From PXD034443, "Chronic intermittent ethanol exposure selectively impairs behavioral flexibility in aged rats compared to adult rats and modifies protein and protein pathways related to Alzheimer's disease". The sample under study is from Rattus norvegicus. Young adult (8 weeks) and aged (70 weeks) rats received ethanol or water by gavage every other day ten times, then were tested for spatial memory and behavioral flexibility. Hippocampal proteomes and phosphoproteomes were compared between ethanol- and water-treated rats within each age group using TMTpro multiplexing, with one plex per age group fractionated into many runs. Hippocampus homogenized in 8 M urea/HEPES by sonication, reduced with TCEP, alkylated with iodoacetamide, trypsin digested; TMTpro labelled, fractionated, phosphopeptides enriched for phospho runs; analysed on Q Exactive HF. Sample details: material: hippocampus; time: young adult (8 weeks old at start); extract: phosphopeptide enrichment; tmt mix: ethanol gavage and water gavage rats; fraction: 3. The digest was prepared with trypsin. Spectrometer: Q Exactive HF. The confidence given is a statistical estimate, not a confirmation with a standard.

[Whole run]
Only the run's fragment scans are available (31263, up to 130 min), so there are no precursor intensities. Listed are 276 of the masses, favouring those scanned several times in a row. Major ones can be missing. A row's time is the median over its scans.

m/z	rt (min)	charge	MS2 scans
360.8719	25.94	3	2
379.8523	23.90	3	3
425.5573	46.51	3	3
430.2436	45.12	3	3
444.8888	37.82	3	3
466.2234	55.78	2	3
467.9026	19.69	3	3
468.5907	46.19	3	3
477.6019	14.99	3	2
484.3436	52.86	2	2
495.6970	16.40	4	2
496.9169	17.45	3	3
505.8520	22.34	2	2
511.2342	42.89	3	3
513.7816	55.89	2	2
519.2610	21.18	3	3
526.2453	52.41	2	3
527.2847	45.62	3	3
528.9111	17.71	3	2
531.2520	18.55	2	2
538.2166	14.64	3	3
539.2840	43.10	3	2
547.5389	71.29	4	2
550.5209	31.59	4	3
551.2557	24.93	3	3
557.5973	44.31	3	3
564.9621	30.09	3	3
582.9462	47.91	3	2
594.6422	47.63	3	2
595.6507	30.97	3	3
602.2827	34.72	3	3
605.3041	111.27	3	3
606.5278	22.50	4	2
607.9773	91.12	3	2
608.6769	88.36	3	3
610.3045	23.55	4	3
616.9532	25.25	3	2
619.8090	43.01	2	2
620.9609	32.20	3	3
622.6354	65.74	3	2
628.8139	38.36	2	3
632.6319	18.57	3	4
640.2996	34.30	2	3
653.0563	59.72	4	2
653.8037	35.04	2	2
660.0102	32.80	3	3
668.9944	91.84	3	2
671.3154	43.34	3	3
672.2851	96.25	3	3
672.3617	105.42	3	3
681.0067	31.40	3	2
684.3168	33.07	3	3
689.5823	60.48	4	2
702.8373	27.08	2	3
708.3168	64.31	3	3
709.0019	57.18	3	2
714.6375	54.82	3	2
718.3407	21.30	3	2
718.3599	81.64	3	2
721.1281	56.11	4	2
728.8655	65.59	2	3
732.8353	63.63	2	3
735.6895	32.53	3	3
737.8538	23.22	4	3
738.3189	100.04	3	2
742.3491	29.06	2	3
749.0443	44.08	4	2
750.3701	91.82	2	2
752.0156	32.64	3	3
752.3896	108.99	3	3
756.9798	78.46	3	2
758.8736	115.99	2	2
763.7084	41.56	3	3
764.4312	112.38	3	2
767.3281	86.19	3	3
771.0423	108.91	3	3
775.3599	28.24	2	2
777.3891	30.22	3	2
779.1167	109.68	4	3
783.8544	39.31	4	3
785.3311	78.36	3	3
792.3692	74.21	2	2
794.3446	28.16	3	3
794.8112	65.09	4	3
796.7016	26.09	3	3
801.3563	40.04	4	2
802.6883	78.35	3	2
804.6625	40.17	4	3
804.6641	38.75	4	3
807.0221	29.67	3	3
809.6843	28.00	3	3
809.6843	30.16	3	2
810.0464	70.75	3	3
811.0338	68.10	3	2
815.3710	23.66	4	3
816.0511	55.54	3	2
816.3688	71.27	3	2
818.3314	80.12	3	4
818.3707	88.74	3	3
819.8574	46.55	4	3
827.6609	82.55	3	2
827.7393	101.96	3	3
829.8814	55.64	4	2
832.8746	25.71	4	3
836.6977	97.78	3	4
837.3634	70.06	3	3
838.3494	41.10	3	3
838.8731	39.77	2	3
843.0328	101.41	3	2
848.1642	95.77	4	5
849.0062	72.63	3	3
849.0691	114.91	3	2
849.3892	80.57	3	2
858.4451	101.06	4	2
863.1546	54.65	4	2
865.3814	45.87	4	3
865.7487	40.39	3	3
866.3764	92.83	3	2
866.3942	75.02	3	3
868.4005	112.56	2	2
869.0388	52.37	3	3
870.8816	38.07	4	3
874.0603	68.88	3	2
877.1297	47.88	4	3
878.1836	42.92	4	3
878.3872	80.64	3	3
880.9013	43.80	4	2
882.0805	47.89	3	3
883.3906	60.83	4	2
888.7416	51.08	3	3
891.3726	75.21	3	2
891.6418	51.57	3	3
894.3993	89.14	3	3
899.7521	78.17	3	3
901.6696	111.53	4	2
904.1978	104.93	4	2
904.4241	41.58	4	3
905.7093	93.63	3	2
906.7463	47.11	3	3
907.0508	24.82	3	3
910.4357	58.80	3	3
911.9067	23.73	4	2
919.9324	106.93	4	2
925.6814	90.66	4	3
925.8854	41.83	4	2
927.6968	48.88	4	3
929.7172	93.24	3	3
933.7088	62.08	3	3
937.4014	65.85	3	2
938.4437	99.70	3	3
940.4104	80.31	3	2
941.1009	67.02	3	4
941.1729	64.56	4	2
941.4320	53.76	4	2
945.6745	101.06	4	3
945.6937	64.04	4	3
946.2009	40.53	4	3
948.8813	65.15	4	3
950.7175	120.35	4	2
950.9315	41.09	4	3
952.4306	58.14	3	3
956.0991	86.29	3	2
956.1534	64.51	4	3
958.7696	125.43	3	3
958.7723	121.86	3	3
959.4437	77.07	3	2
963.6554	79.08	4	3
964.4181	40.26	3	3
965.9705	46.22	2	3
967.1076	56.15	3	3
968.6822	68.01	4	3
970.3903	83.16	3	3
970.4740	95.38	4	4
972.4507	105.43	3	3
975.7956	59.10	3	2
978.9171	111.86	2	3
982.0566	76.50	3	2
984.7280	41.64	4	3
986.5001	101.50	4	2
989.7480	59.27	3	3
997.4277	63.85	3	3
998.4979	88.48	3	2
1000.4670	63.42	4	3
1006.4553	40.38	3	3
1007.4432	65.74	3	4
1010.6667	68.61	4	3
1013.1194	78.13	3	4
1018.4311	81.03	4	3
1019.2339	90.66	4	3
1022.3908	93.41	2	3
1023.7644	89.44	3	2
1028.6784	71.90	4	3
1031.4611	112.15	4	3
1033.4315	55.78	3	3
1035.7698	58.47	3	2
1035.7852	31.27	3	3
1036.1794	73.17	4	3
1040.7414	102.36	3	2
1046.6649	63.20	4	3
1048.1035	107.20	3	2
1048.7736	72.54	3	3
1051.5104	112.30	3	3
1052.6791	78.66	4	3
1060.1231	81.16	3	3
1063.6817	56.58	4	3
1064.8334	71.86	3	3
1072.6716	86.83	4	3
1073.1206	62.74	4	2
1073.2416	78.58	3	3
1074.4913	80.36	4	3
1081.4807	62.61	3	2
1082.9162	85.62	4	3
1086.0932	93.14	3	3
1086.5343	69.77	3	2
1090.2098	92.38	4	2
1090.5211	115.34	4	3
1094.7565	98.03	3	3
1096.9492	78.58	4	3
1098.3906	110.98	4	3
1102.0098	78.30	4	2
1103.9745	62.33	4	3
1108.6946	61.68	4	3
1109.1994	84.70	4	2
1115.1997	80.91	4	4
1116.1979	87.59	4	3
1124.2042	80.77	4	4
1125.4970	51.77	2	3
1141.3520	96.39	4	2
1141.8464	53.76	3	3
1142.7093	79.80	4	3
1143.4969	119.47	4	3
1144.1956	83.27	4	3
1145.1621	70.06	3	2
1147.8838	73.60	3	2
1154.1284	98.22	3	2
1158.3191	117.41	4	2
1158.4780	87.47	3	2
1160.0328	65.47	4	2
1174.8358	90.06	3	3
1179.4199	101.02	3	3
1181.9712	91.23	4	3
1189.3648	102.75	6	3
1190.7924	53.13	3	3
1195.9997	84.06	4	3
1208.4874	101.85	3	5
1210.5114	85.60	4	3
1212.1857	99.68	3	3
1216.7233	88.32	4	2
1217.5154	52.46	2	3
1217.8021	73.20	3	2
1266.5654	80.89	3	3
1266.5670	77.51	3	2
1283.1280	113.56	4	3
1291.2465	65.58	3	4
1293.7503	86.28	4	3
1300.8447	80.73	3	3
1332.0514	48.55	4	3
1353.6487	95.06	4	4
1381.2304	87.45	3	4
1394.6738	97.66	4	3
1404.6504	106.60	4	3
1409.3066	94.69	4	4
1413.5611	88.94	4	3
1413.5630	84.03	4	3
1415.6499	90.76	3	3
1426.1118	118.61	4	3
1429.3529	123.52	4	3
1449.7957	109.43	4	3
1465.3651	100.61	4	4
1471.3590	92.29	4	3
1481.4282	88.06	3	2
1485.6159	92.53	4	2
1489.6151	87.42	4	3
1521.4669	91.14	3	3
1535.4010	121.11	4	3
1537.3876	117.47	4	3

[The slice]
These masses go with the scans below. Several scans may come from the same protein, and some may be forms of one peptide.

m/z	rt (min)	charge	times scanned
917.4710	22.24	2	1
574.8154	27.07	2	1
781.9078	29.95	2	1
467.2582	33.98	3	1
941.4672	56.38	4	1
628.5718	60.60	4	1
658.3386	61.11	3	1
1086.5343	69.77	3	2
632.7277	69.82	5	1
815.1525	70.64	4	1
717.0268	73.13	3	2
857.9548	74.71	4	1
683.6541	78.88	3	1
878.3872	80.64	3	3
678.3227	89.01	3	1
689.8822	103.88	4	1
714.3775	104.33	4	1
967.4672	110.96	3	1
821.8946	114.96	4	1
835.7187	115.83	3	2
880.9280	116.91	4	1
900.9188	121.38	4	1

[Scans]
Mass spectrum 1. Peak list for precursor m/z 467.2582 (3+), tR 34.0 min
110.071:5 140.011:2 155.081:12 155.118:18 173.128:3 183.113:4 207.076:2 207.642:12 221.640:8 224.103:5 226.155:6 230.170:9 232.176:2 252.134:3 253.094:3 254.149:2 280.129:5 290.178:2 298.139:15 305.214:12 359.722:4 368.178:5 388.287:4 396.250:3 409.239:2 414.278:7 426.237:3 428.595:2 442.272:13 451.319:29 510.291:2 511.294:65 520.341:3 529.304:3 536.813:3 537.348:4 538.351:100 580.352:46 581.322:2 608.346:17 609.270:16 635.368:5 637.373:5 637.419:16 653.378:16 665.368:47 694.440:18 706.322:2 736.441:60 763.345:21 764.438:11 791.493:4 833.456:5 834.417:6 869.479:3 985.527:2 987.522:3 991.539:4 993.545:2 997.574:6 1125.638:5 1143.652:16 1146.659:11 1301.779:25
Peak assignments:
451.319 y1 +K[TMTpro]
538.351 y2 +S
637.419 y3 +V
694.440 y4 +G
791.493 y5 +P
396.250 y5++
442.272 b1 +[TMTpro]-H
221.640 b1++
609.270 b2 +S[Phospho]
706.322 b3 +P
763.345 b4 +G
520.341 y2-H2O
511.294 b2-H3PO4
608.346 b3-H3PO4
665.368 b4-H3PO4
764.438 b5-H3PO4
426.237 b6-H3PO4++
414.278 a1
155.081 internal PG
254.149 internal PGV
110.071 immonium H
305.214 cleaved tag
Top candidate: [TMTpro]-HS[Phospho]PGVSK[TMTpro] (0.99)

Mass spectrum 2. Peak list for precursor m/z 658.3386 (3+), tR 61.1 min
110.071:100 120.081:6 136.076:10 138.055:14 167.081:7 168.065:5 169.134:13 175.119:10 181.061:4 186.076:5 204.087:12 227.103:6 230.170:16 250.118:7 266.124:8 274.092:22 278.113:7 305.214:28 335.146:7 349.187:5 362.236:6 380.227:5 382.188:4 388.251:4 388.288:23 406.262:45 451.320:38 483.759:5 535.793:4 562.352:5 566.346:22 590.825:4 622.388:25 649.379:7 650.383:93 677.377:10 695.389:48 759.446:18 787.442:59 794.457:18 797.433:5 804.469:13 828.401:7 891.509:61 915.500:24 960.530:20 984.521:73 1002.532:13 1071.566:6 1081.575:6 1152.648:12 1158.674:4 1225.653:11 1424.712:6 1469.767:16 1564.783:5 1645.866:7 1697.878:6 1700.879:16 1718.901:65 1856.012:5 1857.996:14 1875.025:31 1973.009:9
Peak assignments:
451.320 y1 +K[TMTpro]
566.346 y2 +D
695.389 y3 +E
794.457 y4 +V
891.509 y5 +P
406.262 b1 +[TMTpro]-T
650.383 b3 +PF
787.442 b4 +H
915.500 b5 +Q
677.377 y3-H2O
960.530 y6-H3PO4
1225.653 y8-H3PO4
1469.767 y10-H3PO4
984.521 b6-H3PO4
1081.575 b7-H3PO4
590.825 b8-H3PO4++
1424.712 b10-H3PO4
622.388 a3
759.446 a4
1973.009 parent
266.124 internal HQ
382.188 internal PFH
110.071 immonium H
120.081 immonium F
305.214 cleaved tag
Top candidate: [TMTpro]-TPFHQS[Phospho]PVEDK[TMTpro] (0.99)

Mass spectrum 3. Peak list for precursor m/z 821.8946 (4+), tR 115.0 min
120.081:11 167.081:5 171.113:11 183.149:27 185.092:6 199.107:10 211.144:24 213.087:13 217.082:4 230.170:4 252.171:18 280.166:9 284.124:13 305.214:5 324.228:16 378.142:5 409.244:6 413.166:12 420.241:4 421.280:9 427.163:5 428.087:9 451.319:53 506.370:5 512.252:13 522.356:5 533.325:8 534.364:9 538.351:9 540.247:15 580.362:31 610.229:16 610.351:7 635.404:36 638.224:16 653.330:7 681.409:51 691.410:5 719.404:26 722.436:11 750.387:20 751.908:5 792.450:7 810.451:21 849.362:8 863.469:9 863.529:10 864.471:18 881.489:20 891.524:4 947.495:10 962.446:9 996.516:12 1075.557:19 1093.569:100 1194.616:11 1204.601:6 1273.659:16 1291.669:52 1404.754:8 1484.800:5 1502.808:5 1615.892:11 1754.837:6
Peak assignments:
451.319 y1 +K[TMTpro]
538.351 y2 +S
635.404 y3 +P
722.436 y4 +S
420.241 b1 +[TMTpro]-D
533.325 b2 +L
719.404 b3 +W
947.495 b5 +PM
691.410 a3
120.081 immonium F
305.214 cleaved tag
Top candidate: [TMTpro]-DLWPMVS[Phospho]PEDTQSLSFSEESPSK[TMTpro] (0.80)

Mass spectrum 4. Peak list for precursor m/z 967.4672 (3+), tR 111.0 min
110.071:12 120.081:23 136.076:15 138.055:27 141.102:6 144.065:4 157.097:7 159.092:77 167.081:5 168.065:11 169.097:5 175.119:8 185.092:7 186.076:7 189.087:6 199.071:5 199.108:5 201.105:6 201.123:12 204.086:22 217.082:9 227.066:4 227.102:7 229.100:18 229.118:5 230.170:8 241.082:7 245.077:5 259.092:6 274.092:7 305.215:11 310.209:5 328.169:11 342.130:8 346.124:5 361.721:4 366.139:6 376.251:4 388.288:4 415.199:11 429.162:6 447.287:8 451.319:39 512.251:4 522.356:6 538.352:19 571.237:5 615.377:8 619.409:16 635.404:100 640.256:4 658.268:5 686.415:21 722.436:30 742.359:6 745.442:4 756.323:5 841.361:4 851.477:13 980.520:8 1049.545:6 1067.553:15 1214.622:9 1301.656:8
Peak assignments:
451.319 y1 +K[TMTpro]
538.352 y2 +S
635.404 y3 +P
722.436 y4 +S
361.721 y4++
851.477 y5 +E
980.520 y6 +E
1067.553 y7 +S
1214.622 y8 +F
1301.656 y9 +S
229.118 b2 +DL
415.199 b3 +W
512.251 b4 +P
742.359 b6 +MV
1049.545 y7-H2O
201.123 a2
157.097 internal SP-CO
167.081 internal SP-H2O
185.092 internal SP
189.087 internal DT-CO
199.071 internal DT-H2O
199.108 internal PE-CO
201.105 internal PM-CO
217.082 internal DT
227.066 internal ED-H2O
227.102 internal PE
229.100 internal PM
241.082 internal EE-H2O
245.077 internal ED
259.092 internal EE
328.169 internal PMV
342.130 internal PED
346.124 internal EDT
429.162 internal SPED
571.237 internal PEDTQ
658.268 internal PEDTQS
120.081 immonium F
159.092 immonium W
305.215 cleaved tag
Top candidate: DLWPMVSPEDTQSLSFSEESPSK[TMTpro] (0.99)

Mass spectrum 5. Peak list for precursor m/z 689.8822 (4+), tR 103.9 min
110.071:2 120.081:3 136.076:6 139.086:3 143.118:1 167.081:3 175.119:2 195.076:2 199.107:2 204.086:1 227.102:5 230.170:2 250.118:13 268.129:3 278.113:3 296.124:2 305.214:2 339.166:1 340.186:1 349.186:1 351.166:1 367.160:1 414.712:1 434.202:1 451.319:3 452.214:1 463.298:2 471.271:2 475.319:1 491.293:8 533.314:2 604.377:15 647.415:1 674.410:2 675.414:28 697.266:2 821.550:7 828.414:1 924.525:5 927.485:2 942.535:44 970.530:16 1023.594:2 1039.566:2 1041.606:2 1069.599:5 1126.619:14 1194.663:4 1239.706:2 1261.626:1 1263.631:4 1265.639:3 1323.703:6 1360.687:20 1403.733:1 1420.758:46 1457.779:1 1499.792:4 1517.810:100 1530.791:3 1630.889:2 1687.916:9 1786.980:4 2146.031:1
Peak assignments:
175.119 y1 +R
821.550 y4 +K[TMTpro]LT
533.314 y6++ +ED
1194.663 y7 +E
1323.703 y8 +E
1420.758 y9 +P
1517.810 y10 +P
1630.889 y11 +L
1687.916 y12 +G
1786.980 y13 +V
491.293 b1 +[TMTpro]-W
604.377 b2 +L
675.414 b3 +A
970.530 b6 +ES[Dehydrated]P
1069.599 b7 +V
1126.619 b8 +G
1239.706 b9 +L
1403.733 y9-NH3
1499.792 y10-H2O
463.298 a1
647.415 a3
942.535 a6
1041.606 a7
139.086 internal S[Dehydrated]P-CO
167.081 internal S[Dehydrated]P
199.107 internal PE-CO
227.102 internal PE
278.113 internal ES[Dehydrated]P-H2O
296.124 internal ES[Dehydrated]P
367.160 internal AES[Dehydrated]P
697.266 internal PPEEED
305.214 cleaved tag
Top candidate: [TMTpro]-WLAES[Dehydrated]PVGLPPEEEDK[TMTpro]LTR (0.80) or [TMTpro]-WLAE[Dehydrated]SPVGLPPEEEDK[TMTpro]LTR (0.10)
Positional isomers that this scan does not fully resolve.

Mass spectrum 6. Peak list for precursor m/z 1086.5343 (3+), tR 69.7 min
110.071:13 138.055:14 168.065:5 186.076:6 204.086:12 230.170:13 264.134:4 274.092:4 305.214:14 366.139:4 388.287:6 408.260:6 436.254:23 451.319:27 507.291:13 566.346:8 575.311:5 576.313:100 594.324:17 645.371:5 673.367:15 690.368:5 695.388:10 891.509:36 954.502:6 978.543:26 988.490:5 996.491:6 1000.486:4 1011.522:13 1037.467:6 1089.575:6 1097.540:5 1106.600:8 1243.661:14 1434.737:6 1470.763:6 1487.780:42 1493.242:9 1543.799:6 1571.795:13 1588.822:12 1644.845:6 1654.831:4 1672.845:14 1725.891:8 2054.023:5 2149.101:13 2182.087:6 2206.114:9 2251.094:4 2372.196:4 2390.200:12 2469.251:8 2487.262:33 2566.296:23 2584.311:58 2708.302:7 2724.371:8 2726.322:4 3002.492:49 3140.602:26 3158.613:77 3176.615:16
Peak assignments:
451.319 y1 +K[TMTpro]
566.346 y2 +D
695.388 y3 +E
891.509 y5 +PV
978.543 y6 +S
1106.600 y7 +Q
1243.661 y8 +H
1487.780 y10 +PF
1588.822 y11 +T
1725.891 y12 +H
2149.101 y17
2206.114 y18 +G
436.254 b1 +[TMTpro]-M
507.291 b2 +A
594.324 b3 +S
1089.575 y7-NH3
1470.763 y10-NH3
2372.196 y20-H3PO4
2469.251 y21-H3PO4
2566.296 y22-H3PO4
2724.371 y24-H3PO4
576.313 b3-H2O
673.367 b4-H2O
954.502 b7-H3PO4
1011.522 b8-H3PO4
1434.737 b13-H3PO4
1571.795 b14-H3PO4
1672.845 b15-H3PO4
2054.023 b18-H3PO4
2182.087 b19-H3PO4
408.260 a1
110.071 immonium H
305.214 cleaved tag
Top candidate: [TMTpro]-MASPPPS[Phospho]GPPSAAHTPFHQSPVEDK[TMTpro] (0.50) or [TMTpro]-MAS[Phospho]PPPSGPPSAAHTPFHQSPVEDK[TMTpro] (0.45) or [TMTpro]-MASPPPSGPPS[Phospho]AAHTPFHQSPVEDK[TMTpro] (0.05)
Positional isomers that this scan does not fully resolve.

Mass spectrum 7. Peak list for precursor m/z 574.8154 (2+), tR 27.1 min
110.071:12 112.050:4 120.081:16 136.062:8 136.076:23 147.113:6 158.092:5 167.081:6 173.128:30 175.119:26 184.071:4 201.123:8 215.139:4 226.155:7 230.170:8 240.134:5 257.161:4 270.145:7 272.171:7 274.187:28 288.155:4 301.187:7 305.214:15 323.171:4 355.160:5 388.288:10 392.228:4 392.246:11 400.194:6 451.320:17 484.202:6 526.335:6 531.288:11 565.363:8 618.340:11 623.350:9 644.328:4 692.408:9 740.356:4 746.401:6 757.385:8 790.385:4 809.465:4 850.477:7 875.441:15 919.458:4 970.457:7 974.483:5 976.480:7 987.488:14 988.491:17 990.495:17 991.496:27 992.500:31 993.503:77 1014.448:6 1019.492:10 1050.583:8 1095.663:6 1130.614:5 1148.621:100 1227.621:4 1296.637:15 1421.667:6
Peak assignments:
175.119 y1 +R
274.187 y2 +V
531.288 y4 +QE
757.385 y6 +PE
392.246 b1 +[TMTpro]-S
618.340 b3 +PE
746.401 b4 +Q
875.441 b5 +E
158.092 y1-NH3
257.161 y2-NH3
740.356 y6-NH3
1148.621 parent
305.214 cleaved tag
Top candidate: [TMTpro]-SPEQEVR (0.99)

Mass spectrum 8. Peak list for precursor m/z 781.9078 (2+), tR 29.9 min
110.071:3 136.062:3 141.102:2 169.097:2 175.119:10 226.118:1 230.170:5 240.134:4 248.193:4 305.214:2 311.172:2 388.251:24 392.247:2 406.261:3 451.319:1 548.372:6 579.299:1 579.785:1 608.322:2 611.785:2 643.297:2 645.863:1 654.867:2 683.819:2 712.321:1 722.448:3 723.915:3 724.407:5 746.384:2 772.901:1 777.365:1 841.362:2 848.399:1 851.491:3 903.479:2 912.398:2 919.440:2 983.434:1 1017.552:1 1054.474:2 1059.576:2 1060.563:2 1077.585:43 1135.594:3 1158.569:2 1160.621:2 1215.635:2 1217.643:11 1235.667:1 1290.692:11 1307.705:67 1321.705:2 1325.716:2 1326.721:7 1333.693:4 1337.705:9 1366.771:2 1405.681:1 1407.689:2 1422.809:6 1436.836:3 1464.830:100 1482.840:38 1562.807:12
Peak assignments:
175.119 y1 +R
722.448 y3 +K[TMTpro]D
851.491 y4 +E
1077.585 y6 +PE
712.321 b3 +[TMTpro]-T[Phospho]PE
841.362 b4 +E
1059.576 y6-H2O
1060.563 y6-NH3
645.863 b6-H3PO4++
772.901 parent-H2O++
1562.807 parent
305.214 cleaved tag
Top candidate: [TMTpro]-T[Phospho]PEEK[TMTpro]DR (0.90)

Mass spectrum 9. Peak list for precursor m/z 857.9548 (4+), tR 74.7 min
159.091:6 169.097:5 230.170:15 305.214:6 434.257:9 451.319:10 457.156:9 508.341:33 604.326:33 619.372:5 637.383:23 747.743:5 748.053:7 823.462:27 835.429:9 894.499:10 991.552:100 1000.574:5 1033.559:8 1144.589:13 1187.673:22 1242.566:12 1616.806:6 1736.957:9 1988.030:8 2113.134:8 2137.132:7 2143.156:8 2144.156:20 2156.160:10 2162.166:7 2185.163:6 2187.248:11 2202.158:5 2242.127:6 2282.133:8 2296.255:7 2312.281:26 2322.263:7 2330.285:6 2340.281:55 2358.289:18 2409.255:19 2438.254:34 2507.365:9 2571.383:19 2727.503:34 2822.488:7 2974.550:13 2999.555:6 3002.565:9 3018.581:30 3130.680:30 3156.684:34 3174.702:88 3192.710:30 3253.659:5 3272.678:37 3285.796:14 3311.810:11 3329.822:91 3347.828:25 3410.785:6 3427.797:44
Peak assignments:
451.319 y1 +K[TMTpro]
508.341 y2 +G
637.383 y3 +E
823.462 y4 +W
894.499 y5 +A
991.552 y6 +P
1187.673 y8 +PV
2187.248 y15
2727.503 y20
434.257 b1 +[TMTpro]-E
1242.566 b8
2242.127 b15
748.053 b15+++
2438.254 b17 +PV
619.372 y3-H2O
604.326 b3-H3PO4
1144.589 b8-H3PO4
2144.156 b15-H3PO4
2340.281 b17-H3PO4
159.091 immonium W
305.214 cleaved tag
Top candidate: [TMTpro]-ETS[Phospho]PTRGEPVGGQK[TMTpro]EPVPAWEGK[TMTpro] (0.80) or [TMTpro]-ET[Phospho]SPTRGEPVGGQK[TMTpro]EPVPAWEGK[TMTpro] (0.15)
Positional isomers that this scan does not fully resolve.

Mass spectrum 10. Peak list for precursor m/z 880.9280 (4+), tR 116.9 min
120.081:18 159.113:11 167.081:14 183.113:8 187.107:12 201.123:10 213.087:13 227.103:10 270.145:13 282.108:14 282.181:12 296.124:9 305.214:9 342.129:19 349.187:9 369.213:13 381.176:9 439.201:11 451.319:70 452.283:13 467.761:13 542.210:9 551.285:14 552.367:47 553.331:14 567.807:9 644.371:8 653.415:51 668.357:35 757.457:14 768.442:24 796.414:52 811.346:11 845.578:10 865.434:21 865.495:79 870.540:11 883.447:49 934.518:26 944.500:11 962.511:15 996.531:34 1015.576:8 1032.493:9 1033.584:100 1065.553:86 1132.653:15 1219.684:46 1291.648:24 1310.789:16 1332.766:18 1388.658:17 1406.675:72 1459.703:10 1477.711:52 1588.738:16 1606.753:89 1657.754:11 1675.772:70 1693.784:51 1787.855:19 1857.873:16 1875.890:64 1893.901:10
Peak assignments:
451.319 y1 +K[TMTpro]
552.367 y2 +T
653.415 y3 +T
768.442 y4 +D
865.495 y5 +P
1032.493 y6 +S[Phospho]
452.283 b1 +[TMTpro]-F
553.331 b2 +T
668.357 b3 +D
796.414 b4 +Q
883.447 b5 +S
996.531 b6 +L
934.518 y6-H3PO4
467.761 y6-H3PO4++
1033.584 y7-H3PO4
1132.653 y8-H3PO4
1219.684 y9-H3PO4
1332.766 y10-H3PO4
865.434 b5-H2O
1065.553 b7-H3PO4
1291.648 b9-H3PO4
1406.675 b10-H3PO4
1477.711 b11-H3PO4
1606.753 b12-H3PO4
1693.784 b13-H3PO4
1893.901 b15-H3PO4
159.113 internal SV-CO
183.113 internal SL-H2O
187.107 internal SV
201.123 internal SL
213.087 internal PD
227.103 internal PE
342.129 internal PED
542.210 internal PEDAE
120.081 immonium F
305.214 cleaved tag
Top candidate: [TMTpro]-FTDQSLS[Phospho]PEDAESLSVLSVVS[Phospho]PDTTK[TMTpro] (0.99)

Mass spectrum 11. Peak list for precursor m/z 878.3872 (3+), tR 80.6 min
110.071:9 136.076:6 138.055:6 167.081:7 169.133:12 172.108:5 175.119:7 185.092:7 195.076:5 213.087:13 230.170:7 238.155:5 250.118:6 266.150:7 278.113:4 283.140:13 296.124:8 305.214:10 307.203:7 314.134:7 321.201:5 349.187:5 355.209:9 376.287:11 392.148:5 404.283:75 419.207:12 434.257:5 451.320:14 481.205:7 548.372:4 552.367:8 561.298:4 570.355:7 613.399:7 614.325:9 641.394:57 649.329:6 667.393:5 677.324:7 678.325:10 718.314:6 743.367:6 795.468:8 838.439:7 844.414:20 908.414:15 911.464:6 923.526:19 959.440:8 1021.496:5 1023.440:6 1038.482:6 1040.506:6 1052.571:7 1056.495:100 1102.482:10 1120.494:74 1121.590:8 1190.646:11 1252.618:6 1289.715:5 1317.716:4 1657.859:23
Peak assignments:
175.119 y1 +R
419.207 y3 +PM[Oxidation]
678.325 y6 +STA
908.414 y8 +TE
1023.440 y9 +D
1120.494 y10 +P
404.283 b1 +[TMTpro]-V
1021.496 b7
355.209 y3-CH4SO
614.325 y6-CH4SO
743.367 y7-CH4SO
844.414 y8-CH4SO
959.440 y9-CH4SO
1056.495 y10-CH4SO
1102.482 y10-H2O
1252.618 y12-CH4SO
570.355 b3-H3PO4
641.394 b4-H3PO4
795.468 b6-H3PO4
923.526 b7-H3PO4
1052.571 b8-H3PO4
376.287 a1
185.092 internal PD-CO
213.087 internal PD
283.140 internal PGQ
296.124 internal PDT-H2O
314.134 internal PDT
305.214 cleaved tag
Top candidate: [TMTpro]-VPS[Phospho]APGQES[Phospho]PVPDTESTAPM[Oxidation]R (0.99)

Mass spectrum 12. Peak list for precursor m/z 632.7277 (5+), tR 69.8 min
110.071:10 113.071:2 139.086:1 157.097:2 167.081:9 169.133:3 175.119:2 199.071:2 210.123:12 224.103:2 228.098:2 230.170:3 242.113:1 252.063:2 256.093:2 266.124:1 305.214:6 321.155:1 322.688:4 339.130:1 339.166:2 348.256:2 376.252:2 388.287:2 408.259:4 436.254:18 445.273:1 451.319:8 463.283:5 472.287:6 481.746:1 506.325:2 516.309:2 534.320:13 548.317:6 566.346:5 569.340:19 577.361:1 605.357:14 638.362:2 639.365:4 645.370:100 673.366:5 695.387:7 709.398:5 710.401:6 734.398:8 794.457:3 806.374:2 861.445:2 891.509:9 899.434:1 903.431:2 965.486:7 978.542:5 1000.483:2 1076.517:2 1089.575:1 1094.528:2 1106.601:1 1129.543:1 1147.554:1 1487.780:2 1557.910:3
Peak assignments:
451.319 y1 +K[TMTpro]
566.346 y2 +D
695.387 y3 +E
794.457 y4 +V
891.509 y5 +P
978.542 y6 +S
1106.601 y7 +Q
1487.780 y10 +PFH
436.254 b1 +[TMTpro]-M
673.366 b4 +AS[Dehydrated]P
1089.575 y7-NH3
408.259 a1
548.317 a3
645.370 a4
224.103 internal PSG-H2O
242.113 internal PSG
339.166 internal PPSG
110.071 immonium H
305.214 cleaved tag
Top candidate: [TMTpro]-MAS[Dehydrated]PPPSGPPSAAHTPFHQSPVEDK[TMTpro] (0.15) or [TMTpro]-MASPPPS[Dehydrated]GPPSAAHTPFHQSPVEDK[TMTpro] (0.10) or [TMTpro]-MASPPPSGPPS[Dehydrated]AAHTPFHQSPVEDK[TMTpro] (0.10)
Positional isomers that this scan does not fully resolve.

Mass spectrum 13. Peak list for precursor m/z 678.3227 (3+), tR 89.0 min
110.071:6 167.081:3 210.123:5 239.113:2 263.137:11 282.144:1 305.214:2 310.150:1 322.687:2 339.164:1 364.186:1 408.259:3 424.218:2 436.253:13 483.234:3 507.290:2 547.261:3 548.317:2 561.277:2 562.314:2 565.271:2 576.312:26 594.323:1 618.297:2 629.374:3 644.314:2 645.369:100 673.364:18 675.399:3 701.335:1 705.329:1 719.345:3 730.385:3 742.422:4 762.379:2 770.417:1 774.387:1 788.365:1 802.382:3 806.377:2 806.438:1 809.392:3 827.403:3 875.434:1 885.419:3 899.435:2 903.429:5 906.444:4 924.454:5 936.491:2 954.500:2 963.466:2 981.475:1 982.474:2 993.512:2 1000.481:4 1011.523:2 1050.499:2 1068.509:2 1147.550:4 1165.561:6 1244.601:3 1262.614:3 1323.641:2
Peak assignments:
263.137 y2 +PF
364.186 y3 +T
827.403 y8
924.454 y9 +P
981.475 y10 +G
1068.509 y11 +S
1165.561 y12 +P
1262.614 y13 +P
436.253 b1 +[TMTpro]-M
507.290 b2 +A
483.234 y4-H2O
809.392 y8-H2O
906.444 y9-H2O
963.466 y10-H2O
1050.499 y11-H2O
1147.550 y12-H2O
1244.601 y13-H2O
576.312 b3-H3PO4
673.364 b4-H3PO4
770.417 b5-H3PO4
954.500 b7-H3PO4
1011.523 b8-H3PO4
408.259 a1
239.113 internal HT
282.144 internal PPS
310.150 internal AHT
339.164 internal PPSG
424.218 internal PPSAA
561.277 internal PPSAAH
565.271 internal PSAAHT
110.071 immonium H
305.214 cleaved tag
Top candidate: [TMTpro]-MAS[Phospho]PPPSGPPSAAHTPF (0.98)

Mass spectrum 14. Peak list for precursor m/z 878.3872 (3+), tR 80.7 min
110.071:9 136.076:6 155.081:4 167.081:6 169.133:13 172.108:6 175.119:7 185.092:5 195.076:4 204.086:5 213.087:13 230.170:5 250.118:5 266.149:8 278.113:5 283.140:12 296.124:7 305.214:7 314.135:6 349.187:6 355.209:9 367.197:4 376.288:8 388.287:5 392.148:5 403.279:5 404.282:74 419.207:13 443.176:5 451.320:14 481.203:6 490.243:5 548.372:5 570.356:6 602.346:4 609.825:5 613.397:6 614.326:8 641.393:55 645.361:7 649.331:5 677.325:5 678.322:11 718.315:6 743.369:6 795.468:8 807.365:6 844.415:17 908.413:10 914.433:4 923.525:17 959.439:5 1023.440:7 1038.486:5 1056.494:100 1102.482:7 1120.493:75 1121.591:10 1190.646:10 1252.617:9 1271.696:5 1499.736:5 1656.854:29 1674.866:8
Same precursor as scan 11 and at about the same time. The peaks in common include that scan's b1, y1, y3, y6, y8, y9 and y10.
Peak assignments:
175.119 y1 +R
419.207 y3 +PM[Oxidation]
490.243 y4 +A
678.322 y6 +ST
807.365 y7 +E
908.413 y8 +T
1023.440 y9 +D
1120.493 y10 +P
404.282 b1 +[TMTpro]-V
355.209 y3-CH4SO
614.326 y6-CH4SO
743.369 y7-CH4SO
844.415 y8-CH4SO
959.439 y9-CH4SO
1056.494 y10-CH4SO
1102.482 y10-H2O
1252.617 y12-CH4SO
570.356 b3-H3PO4
641.393 b4-H3PO4
795.468 b6-H3PO4
923.525 b7-H3PO4
376.288 a1
155.081 internal PG
185.092 internal PD-CO
213.087 internal PD
283.140 internal PGQ
296.124 internal PDT-H2O
314.135 internal PDT
443.176 internal PDTE
305.214 cleaved tag
Top candidate: [TMTpro]-VPS[Phospho]APGQES[Phospho]PVPDTESTAPM[Oxidation]R (0.99)

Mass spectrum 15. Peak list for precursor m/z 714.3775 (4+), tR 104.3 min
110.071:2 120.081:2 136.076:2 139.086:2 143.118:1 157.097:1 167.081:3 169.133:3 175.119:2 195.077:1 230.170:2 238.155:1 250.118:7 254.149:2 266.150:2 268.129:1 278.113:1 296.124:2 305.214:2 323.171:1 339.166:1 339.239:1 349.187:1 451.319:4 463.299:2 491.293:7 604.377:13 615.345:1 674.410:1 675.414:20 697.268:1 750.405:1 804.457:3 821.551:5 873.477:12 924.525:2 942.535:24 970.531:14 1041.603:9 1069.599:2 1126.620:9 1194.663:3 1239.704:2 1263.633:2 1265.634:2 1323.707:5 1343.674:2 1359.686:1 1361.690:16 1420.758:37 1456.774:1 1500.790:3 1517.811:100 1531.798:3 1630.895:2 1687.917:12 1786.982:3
Peak assignments:
175.119 y1 +R
821.551 y4 +K[TMTpro]LT
1194.663 y7 +EED
1323.707 y8 +E
1420.758 y9 +P
1517.811 y10 +P
1630.895 y11 +L
1687.917 y12 +G
1786.982 y13 +V
491.293 b1 +[TMTpro]-W
604.377 b2 +L
675.414 b3 +A
804.457 b4 +E
1531.798 b11
1500.790 y10-NH3
750.405 y10-H2O++
873.477 b5-H3PO4
970.531 b6-H3PO4
1069.599 b7-H3PO4
1126.620 b8-H3PO4
1239.704 b9-H3PO4
463.299 a1
157.097 internal VG
254.149 internal PVG
697.268 internal PPEEED
305.214 cleaved tag
Top candidate: [TMTpro]-WLAES[Phospho]PVGLPPEEEDK[TMTpro]LTR (0.99)

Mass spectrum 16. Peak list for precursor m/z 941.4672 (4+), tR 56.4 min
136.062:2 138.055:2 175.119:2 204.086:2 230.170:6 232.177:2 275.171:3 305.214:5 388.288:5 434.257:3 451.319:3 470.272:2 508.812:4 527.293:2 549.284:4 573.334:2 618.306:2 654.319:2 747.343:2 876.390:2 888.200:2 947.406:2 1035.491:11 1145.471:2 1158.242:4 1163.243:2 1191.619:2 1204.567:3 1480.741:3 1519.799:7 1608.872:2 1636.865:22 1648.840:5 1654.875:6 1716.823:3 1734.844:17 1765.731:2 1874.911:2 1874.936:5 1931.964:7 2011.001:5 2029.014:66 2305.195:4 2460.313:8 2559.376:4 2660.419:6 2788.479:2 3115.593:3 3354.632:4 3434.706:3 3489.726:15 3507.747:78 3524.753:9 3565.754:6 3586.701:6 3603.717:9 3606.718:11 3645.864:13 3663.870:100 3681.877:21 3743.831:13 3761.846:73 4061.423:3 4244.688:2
Peak assignments:
175.119 y1 +R
470.272 y4 +PPT
527.293 y5 +G
508.812 y7++ +GK[TMTpro]
573.334 y8++ +E
1519.799 y12
1648.840 y13 +E
1874.936 y15 +PE
1931.964 y16 +G
2029.014 y17 +P
434.257 b1 +[TMTpro]-E
549.284 b2 +D
1734.844 b9
1163.243 b24+++
2011.001 y17-H2O
618.306 b3-H3PO4
747.343 b4-H3PO4
876.390 b5-H3PO4
1204.567 b8-H3PO4
1636.865 b9-H3PO4
1716.823 b9-H2O
305.214 cleaved tag
Top candidate: [TMTpro]-EDS[Phospho]EEQTVK[TMTpro]PGPEEGTSEEGK[TMTpro]GPPTR (0.90) or [TMTpro]-EDSEEQT[Phospho]VK[TMTpro]PGPEEGTSEEGK[TMTpro]GPPTR (0.10)
Positional isomers that this scan does not fully resolve.

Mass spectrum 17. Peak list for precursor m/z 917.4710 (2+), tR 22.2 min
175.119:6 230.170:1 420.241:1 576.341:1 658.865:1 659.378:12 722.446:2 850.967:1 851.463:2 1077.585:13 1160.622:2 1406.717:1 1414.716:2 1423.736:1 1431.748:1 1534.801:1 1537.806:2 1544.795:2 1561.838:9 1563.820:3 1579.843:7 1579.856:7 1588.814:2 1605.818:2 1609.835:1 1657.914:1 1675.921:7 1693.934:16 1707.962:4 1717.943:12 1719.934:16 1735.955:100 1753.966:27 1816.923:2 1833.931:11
Relative to scan 8, this peptide measures about 271.13 Da heavier. Recurring here: that scan's y1, y3 and y6.
Peak assignments:
175.119 y1 +R
722.446 y3 +K[TMTpro]D
1077.585 y6 +PEE
420.241 b1 +[TMTpro]-D
576.341 b2 +R
1544.795 b7
1160.622 y7-H3PO4
658.865 y8-H3PO4++
659.378 b3-H3PO4
1561.838 b8-H3PO4
1833.931 parent
Top candidate: [TMTpro]-DRT[Phospho]PEEK[TMTpro]DR (0.99)

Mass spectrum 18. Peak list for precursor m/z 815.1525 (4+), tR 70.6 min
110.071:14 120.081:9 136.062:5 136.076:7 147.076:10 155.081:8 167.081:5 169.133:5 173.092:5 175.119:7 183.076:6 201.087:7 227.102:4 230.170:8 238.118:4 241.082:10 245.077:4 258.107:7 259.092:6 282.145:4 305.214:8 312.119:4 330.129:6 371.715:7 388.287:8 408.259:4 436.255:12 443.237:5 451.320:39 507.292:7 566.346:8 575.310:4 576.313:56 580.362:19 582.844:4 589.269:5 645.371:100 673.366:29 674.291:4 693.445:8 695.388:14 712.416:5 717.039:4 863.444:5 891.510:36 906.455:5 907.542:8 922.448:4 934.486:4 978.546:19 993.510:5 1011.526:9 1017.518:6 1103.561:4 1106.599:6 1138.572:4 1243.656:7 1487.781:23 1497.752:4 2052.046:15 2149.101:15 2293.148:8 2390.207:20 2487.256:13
Compared with scan 13, the neutral mass is about 1224.63 Da heavier. Recurring here: scan 13's b1 and b2. Shifted by that mass: that scan's y2 to 1487.781 (y10 here), y8 to 2052.046 (y16 here), y9 to 2149.101 (y17 here), y11 to 2293.148 (y19 here), y12 to 2390.207 (y20 here).
Peak assignments:
451.320 y1 +K[TMTpro]
566.346 y2 +D
695.388 y3 +E
891.510 y5 +PV
978.546 y6 +S
1106.599 y7 +Q
1243.656 y8 +H
1487.781 y10 +PF
863.444 y12++ +HT
934.486 y14++ +AA
2052.046 y16 +PS
2149.101 y17 +P
717.039 y17+++
1103.561 y18++ +G
2293.148 y19 +S
2390.207 y20 +P
2487.256 y21 +P
436.255 b1 +[TMTpro]-M
507.292 b2 +A
674.291 b3 +S[Phospho]
1017.518 y16-H2O++
1138.572 y19-NH3++
576.313 b3-H3PO4
673.366 b4-H3PO4
1011.526 b8-H3PO4
408.259 a1
155.081 internal GP
245.077 internal ED
282.145 internal PPS
110.071 immonium H
120.081 immonium F
305.214 cleaved tag
Top candidate: [TMTpro]-MAS[Phospho]PPPSGPPSAAHTPFHQSPVEDK[TMTpro] (0.99)

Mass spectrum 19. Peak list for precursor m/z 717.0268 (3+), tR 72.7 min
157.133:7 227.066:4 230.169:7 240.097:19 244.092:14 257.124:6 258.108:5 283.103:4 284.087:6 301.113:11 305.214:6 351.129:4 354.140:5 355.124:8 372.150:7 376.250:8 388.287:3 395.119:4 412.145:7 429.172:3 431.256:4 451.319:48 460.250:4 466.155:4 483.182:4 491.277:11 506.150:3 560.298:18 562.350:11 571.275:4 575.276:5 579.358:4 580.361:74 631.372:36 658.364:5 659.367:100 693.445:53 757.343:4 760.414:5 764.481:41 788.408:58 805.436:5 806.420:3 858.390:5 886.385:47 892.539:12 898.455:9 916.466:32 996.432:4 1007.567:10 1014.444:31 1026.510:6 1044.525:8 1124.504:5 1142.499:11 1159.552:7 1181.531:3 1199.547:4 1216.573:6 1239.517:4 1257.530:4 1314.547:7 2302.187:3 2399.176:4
Peak assignments:
451.319 y1 +K[TMTpro]
580.361 y2 +E
693.445 y3 +L
764.481 y4 +A
892.539 y6 +GA
1007.567 y7 +D
376.250 b1 +[TMTpro]-A
491.277 b2 +D
757.343 b4 +S[Phospho]V
886.385 b5 +E
1014.444 b6 +Q
1142.499 b7 +Q
1257.530 b8 +D
1314.547 b9 +G
562.350 y2-H2O
560.298 b3-H3PO4
659.367 b4-H3PO4
788.408 b5-H3PO4
916.466 b6-H3PO4
996.432 b6-H2O
1044.525 b7-H3PO4
1159.552 b8-H3PO4
1239.517 b8-H2O
1216.573 b9-H3PO4
858.390 a5
240.097 internal EQ-H2O
244.092 internal QD
257.124 internal QQ
258.108 internal EQ
301.113 internal QDG
372.150 internal QQD
429.172 internal QQDG
305.214 cleaved tag
Top candidate: [TMTpro]-ADS[Phospho]VEQQDGAALEK[TMTpro] (0.99)

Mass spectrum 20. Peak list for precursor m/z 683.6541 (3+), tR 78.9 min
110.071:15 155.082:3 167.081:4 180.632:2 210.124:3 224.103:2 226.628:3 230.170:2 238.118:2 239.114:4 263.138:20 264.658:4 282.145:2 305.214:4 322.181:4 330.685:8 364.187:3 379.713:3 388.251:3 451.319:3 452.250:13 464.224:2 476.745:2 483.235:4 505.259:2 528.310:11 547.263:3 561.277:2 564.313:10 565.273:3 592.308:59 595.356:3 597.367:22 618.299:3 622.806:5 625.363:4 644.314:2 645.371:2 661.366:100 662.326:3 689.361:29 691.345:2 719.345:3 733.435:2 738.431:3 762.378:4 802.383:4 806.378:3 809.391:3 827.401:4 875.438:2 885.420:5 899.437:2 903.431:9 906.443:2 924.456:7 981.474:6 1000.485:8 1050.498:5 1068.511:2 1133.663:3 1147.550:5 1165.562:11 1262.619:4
Against scan 13, the neutral mass is about 15.99 Da heavier. The peaks in common include scan 13's y2, y3, y8, y9, y10, y11, y12 and y13. Shifted by that mass: scan 13's b1 to 452.250.
Peak assignments:
263.138 y2 +PF
364.187 y3 +T
827.401 y8
924.456 y9 +P
981.474 y10 +G
1068.511 y11 +S
1165.562 y12 +P
1262.619 y13 +P
452.250 b1 +[TMTpro]-M[Oxidation]
483.235 y4-H2O
809.391 y8-H2O
906.443 y9-H2O
1050.498 y11-H2O
1147.550 y12-H2O
622.806 y13-H2O++
592.308 b3-H3PO4
689.361 b4-H3PO4
155.082 internal GP
239.114 internal HT
282.145 internal PPS
464.224 internal PSAAH
561.277 internal PPSAAH
565.273 internal PSAAHT
110.071 immonium H
305.214 cleaved tag
Top candidate: [TMTpro]-M[Oxidation]AS[Phospho]PPPSGPPSAAHTPF (0.99)

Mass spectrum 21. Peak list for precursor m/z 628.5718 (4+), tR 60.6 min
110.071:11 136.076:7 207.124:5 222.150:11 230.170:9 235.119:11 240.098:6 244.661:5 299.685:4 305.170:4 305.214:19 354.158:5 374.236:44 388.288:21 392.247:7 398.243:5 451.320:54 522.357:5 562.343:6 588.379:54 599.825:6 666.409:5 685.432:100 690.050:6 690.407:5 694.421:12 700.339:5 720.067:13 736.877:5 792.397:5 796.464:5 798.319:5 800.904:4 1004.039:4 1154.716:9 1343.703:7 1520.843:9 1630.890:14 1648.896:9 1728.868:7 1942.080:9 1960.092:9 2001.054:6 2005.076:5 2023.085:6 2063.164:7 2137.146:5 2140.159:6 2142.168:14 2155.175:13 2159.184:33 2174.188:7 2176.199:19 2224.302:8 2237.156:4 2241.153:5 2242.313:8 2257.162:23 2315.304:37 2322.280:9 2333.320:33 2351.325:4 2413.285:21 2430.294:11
Peak assignments:
451.320 y1 +K[TMTpro]
588.379 y2 +H
685.432 y3 +P
796.464 y4-NH3
1942.080 y11-H3PO4
798.319 b4-H3PO4
1343.703 b6-H3PO4
736.877 b7-H3PO4++
800.904 b8-H3PO4++
1728.868 b9-H3PO4
690.407 internal K[TMTpro]EQ
110.071 immonium H
305.214 cleaved tag
Top candidate: [TMTpro]-S[Phospho]PC[Carbamidomethyl]S[Phospho]LK[TMTpro]EQQPHK[TMTpro] (0.99)

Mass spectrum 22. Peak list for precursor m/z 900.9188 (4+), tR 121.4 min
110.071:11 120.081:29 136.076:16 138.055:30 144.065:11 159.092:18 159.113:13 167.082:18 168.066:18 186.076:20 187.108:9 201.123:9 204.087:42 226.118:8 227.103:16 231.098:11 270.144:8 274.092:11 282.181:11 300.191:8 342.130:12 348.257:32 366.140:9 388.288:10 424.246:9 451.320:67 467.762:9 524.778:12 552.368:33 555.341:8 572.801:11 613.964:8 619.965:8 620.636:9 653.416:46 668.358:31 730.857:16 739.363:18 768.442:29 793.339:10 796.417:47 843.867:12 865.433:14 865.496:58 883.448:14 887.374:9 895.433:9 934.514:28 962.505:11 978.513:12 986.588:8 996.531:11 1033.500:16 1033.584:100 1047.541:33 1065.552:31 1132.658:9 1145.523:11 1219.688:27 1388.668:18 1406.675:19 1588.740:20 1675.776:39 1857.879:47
Against scan 10, this peptide measures about 79.96 Da heavier. Recurring here: that scan's b4, b5, b6, y1, y2, y3, y4 and y5.
Peak assignments:
451.320 y1 +K[TMTpro]
552.368 y2 +T
653.416 y3 +T
768.442 y4 +D
865.496 y5 +P
668.358 b3 +[TMTpro]-FTD
796.417 b4 +Q
883.448 b5 +S
996.531 b6 +L
424.246 y5-H2O++
934.514 y6-H3PO4
467.762 y6-H3PO4++
1033.584 y7-H3PO4
1132.658 y8-H3PO4
1219.688 y9-H3PO4
865.433 b5-H2O
978.513 b6-H2O
1065.552 b7-H3PO4
1145.523 b7-H2O
1406.675 b10-H3PO4
159.113 internal SV-CO
187.108 internal SV
201.123 internal SL
227.103 internal PE
282.181 internal LSV-H2O
300.191 internal LSV
342.130 internal PED
366.140 internal VVS[Phospho]
120.081 immonium F
Top candidate: [TMTpro]-FTDQSLS[Phospho]PEDAES[Phospho]LSVLSVVS[Phospho]PDTTK[TMTpro] (0.60) or [TMTpro]-FTDQSLS[Phospho]PEDAESLS[Phospho]VLSVVS[Phospho]PDTTK[TMTpro] (0.35)
Positional isomers that this scan does not fully resolve.

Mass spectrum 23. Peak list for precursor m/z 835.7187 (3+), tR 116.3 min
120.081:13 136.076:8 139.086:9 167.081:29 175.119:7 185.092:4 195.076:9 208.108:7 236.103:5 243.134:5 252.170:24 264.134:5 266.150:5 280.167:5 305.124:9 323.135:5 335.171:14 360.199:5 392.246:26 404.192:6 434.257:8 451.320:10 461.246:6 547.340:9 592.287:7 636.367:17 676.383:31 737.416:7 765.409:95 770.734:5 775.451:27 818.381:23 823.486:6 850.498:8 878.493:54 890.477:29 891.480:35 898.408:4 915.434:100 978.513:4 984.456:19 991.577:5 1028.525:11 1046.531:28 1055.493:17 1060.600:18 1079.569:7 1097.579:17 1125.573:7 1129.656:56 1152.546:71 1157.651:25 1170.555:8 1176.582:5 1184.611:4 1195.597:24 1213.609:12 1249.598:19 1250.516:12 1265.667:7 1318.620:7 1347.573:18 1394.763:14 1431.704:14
Peak assignments:
175.119 y1 +R
360.199 y3 +GQ
461.246 y4 +T
592.287 y5 +M
818.381 y7 +PE
915.434 y8 +P
1250.516 y11 +PAS[Phospho]
1347.573 y12 +P
392.246 b1 +[TMTpro]-S
636.367 b3 +PF
765.409 b4 +E
878.493 b5 +I
991.577 b6 +I
898.408 y8-NH3
984.456 y9-H3PO4
1055.493 y10-H3PO4
1152.546 y11-H3PO4
1249.598 y12-H3PO4
1060.600 b7-H3PO4
1157.651 b8-H3PO4
737.416 a4
850.498 a5
243.134 internal EI
266.150 internal PPA
120.081 immonium F
Top candidate: [TMTpro]-SPFEIIS[Phospho]PPAS[Phospho]PPEMTGQR (0.99)

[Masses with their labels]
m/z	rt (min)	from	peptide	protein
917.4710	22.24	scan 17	[TMTpro]-DRT[Phospho]PEEK[TMTpro]DR	Map1a
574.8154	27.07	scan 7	[TMTpro]-SPEQEVR	Map1a
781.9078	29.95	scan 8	[TMTpro]-T[Phospho]PEEK[TMTpro]DR	Map1a
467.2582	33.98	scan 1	[TMTpro]-HS[Phospho]PGVSK[TMTpro]	Map1a
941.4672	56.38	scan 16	[TMTpro]-EDS[Phospho]EEQTVK[TMTpro]PGPEEGTSEEGK[TMTpro]GPPTR (site uncertain)	Map1a
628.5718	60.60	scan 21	[TMTpro]-S[Phospho]PC[Carbamidomethyl]S[Phospho]LK[TMTpro]EQQPHK[TMTpro]	Map1a
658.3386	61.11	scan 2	[TMTpro]-TPFHQS[Phospho]PVEDK[TMTpro]	Map1a
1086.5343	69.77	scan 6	[TMTpro]-MASPPPS[Phospho]GPPSAAHTPFHQSPVEDK[TMTpro] (site uncertain)	Map1a
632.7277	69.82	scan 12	[TMTpro]-MAS[Dehydrated]PPPSGPPSAAHTPFHQSPVEDK[TMTpro] (only a guess)	Map1a, if the peptide is right
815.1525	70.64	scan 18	[TMTpro]-MAS[Phospho]PPPSGPPSAAHTPFHQSPVEDK[TMTpro]	Map1a
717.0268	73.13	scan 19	[TMTpro]-ADS[Phospho]VEQQDGAALEK[TMTpro]	Map1a
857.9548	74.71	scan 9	[TMTpro]-ETS[Phospho]PTRGEPVGGQK[TMTpro]EPVPAWEGK[TMTpro] (site uncertain)	Map1a
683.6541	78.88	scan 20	[TMTpro]-M[Oxidation]AS[Phospho]PPPSGPPSAAHTPF	Map1a
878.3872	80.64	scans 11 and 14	[TMTpro]-VPS[Phospho]APGQES[Phospho]PVPDTESTAPM[Oxidation]R	Map1a
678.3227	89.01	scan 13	[TMTpro]-MAS[Phospho]PPPSGPPSAAHTPF	Map1a
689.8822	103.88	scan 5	[TMTpro]-WLAES[Dehydrated]PVGLPPEEEDK[TMTpro]LTR (site uncertain)	Map1a
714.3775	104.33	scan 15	[TMTpro]-WLAES[Phospho]PVGLPPEEEDK[TMTpro]LTR	Map1a
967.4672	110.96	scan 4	DLWPMVSPEDTQSLSFSEESPSK[TMTpro]	Map1a
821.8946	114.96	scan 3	[TMTpro]-DLWPMVS[Phospho]PEDTQSLSFSEESPSK[TMTpro] (uncertain)	Map1a, if the peptide is right
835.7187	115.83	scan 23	[TMTpro]-SPFEIIS[Phospho]PPAS[Phospho]PPEMTGQR	Map1a
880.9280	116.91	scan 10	[TMTpro]-FTDQSLS[Phospho]PEDAESLSVLSVVS[Phospho]PDTTK[TMTpro]	Map1a
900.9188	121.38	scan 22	[TMTpro]-FTDQSLS[Phospho]PEDAES[Phospho]LSVLSVVS[Phospho]PDTTK[TMTpro] (site uncertain)	Map1a

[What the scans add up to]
- Scans 1, 2, 4, 5, 6, 7, 8, 9, 10, 11, 13, 14, 15, 16, 17, 18, 19, 20, 21, 22 and 23: 16 peptides of Microtubule-associated protein 1A (Map1a, P34926). These scans cover residues 988-1012, 1028-1060, 1128-1153, 1160-1194, 1458-1466, 1572-1585, 1620-1649 and 1738-1796 of its 2774 residues. Scans 3 and 12 may belong here too.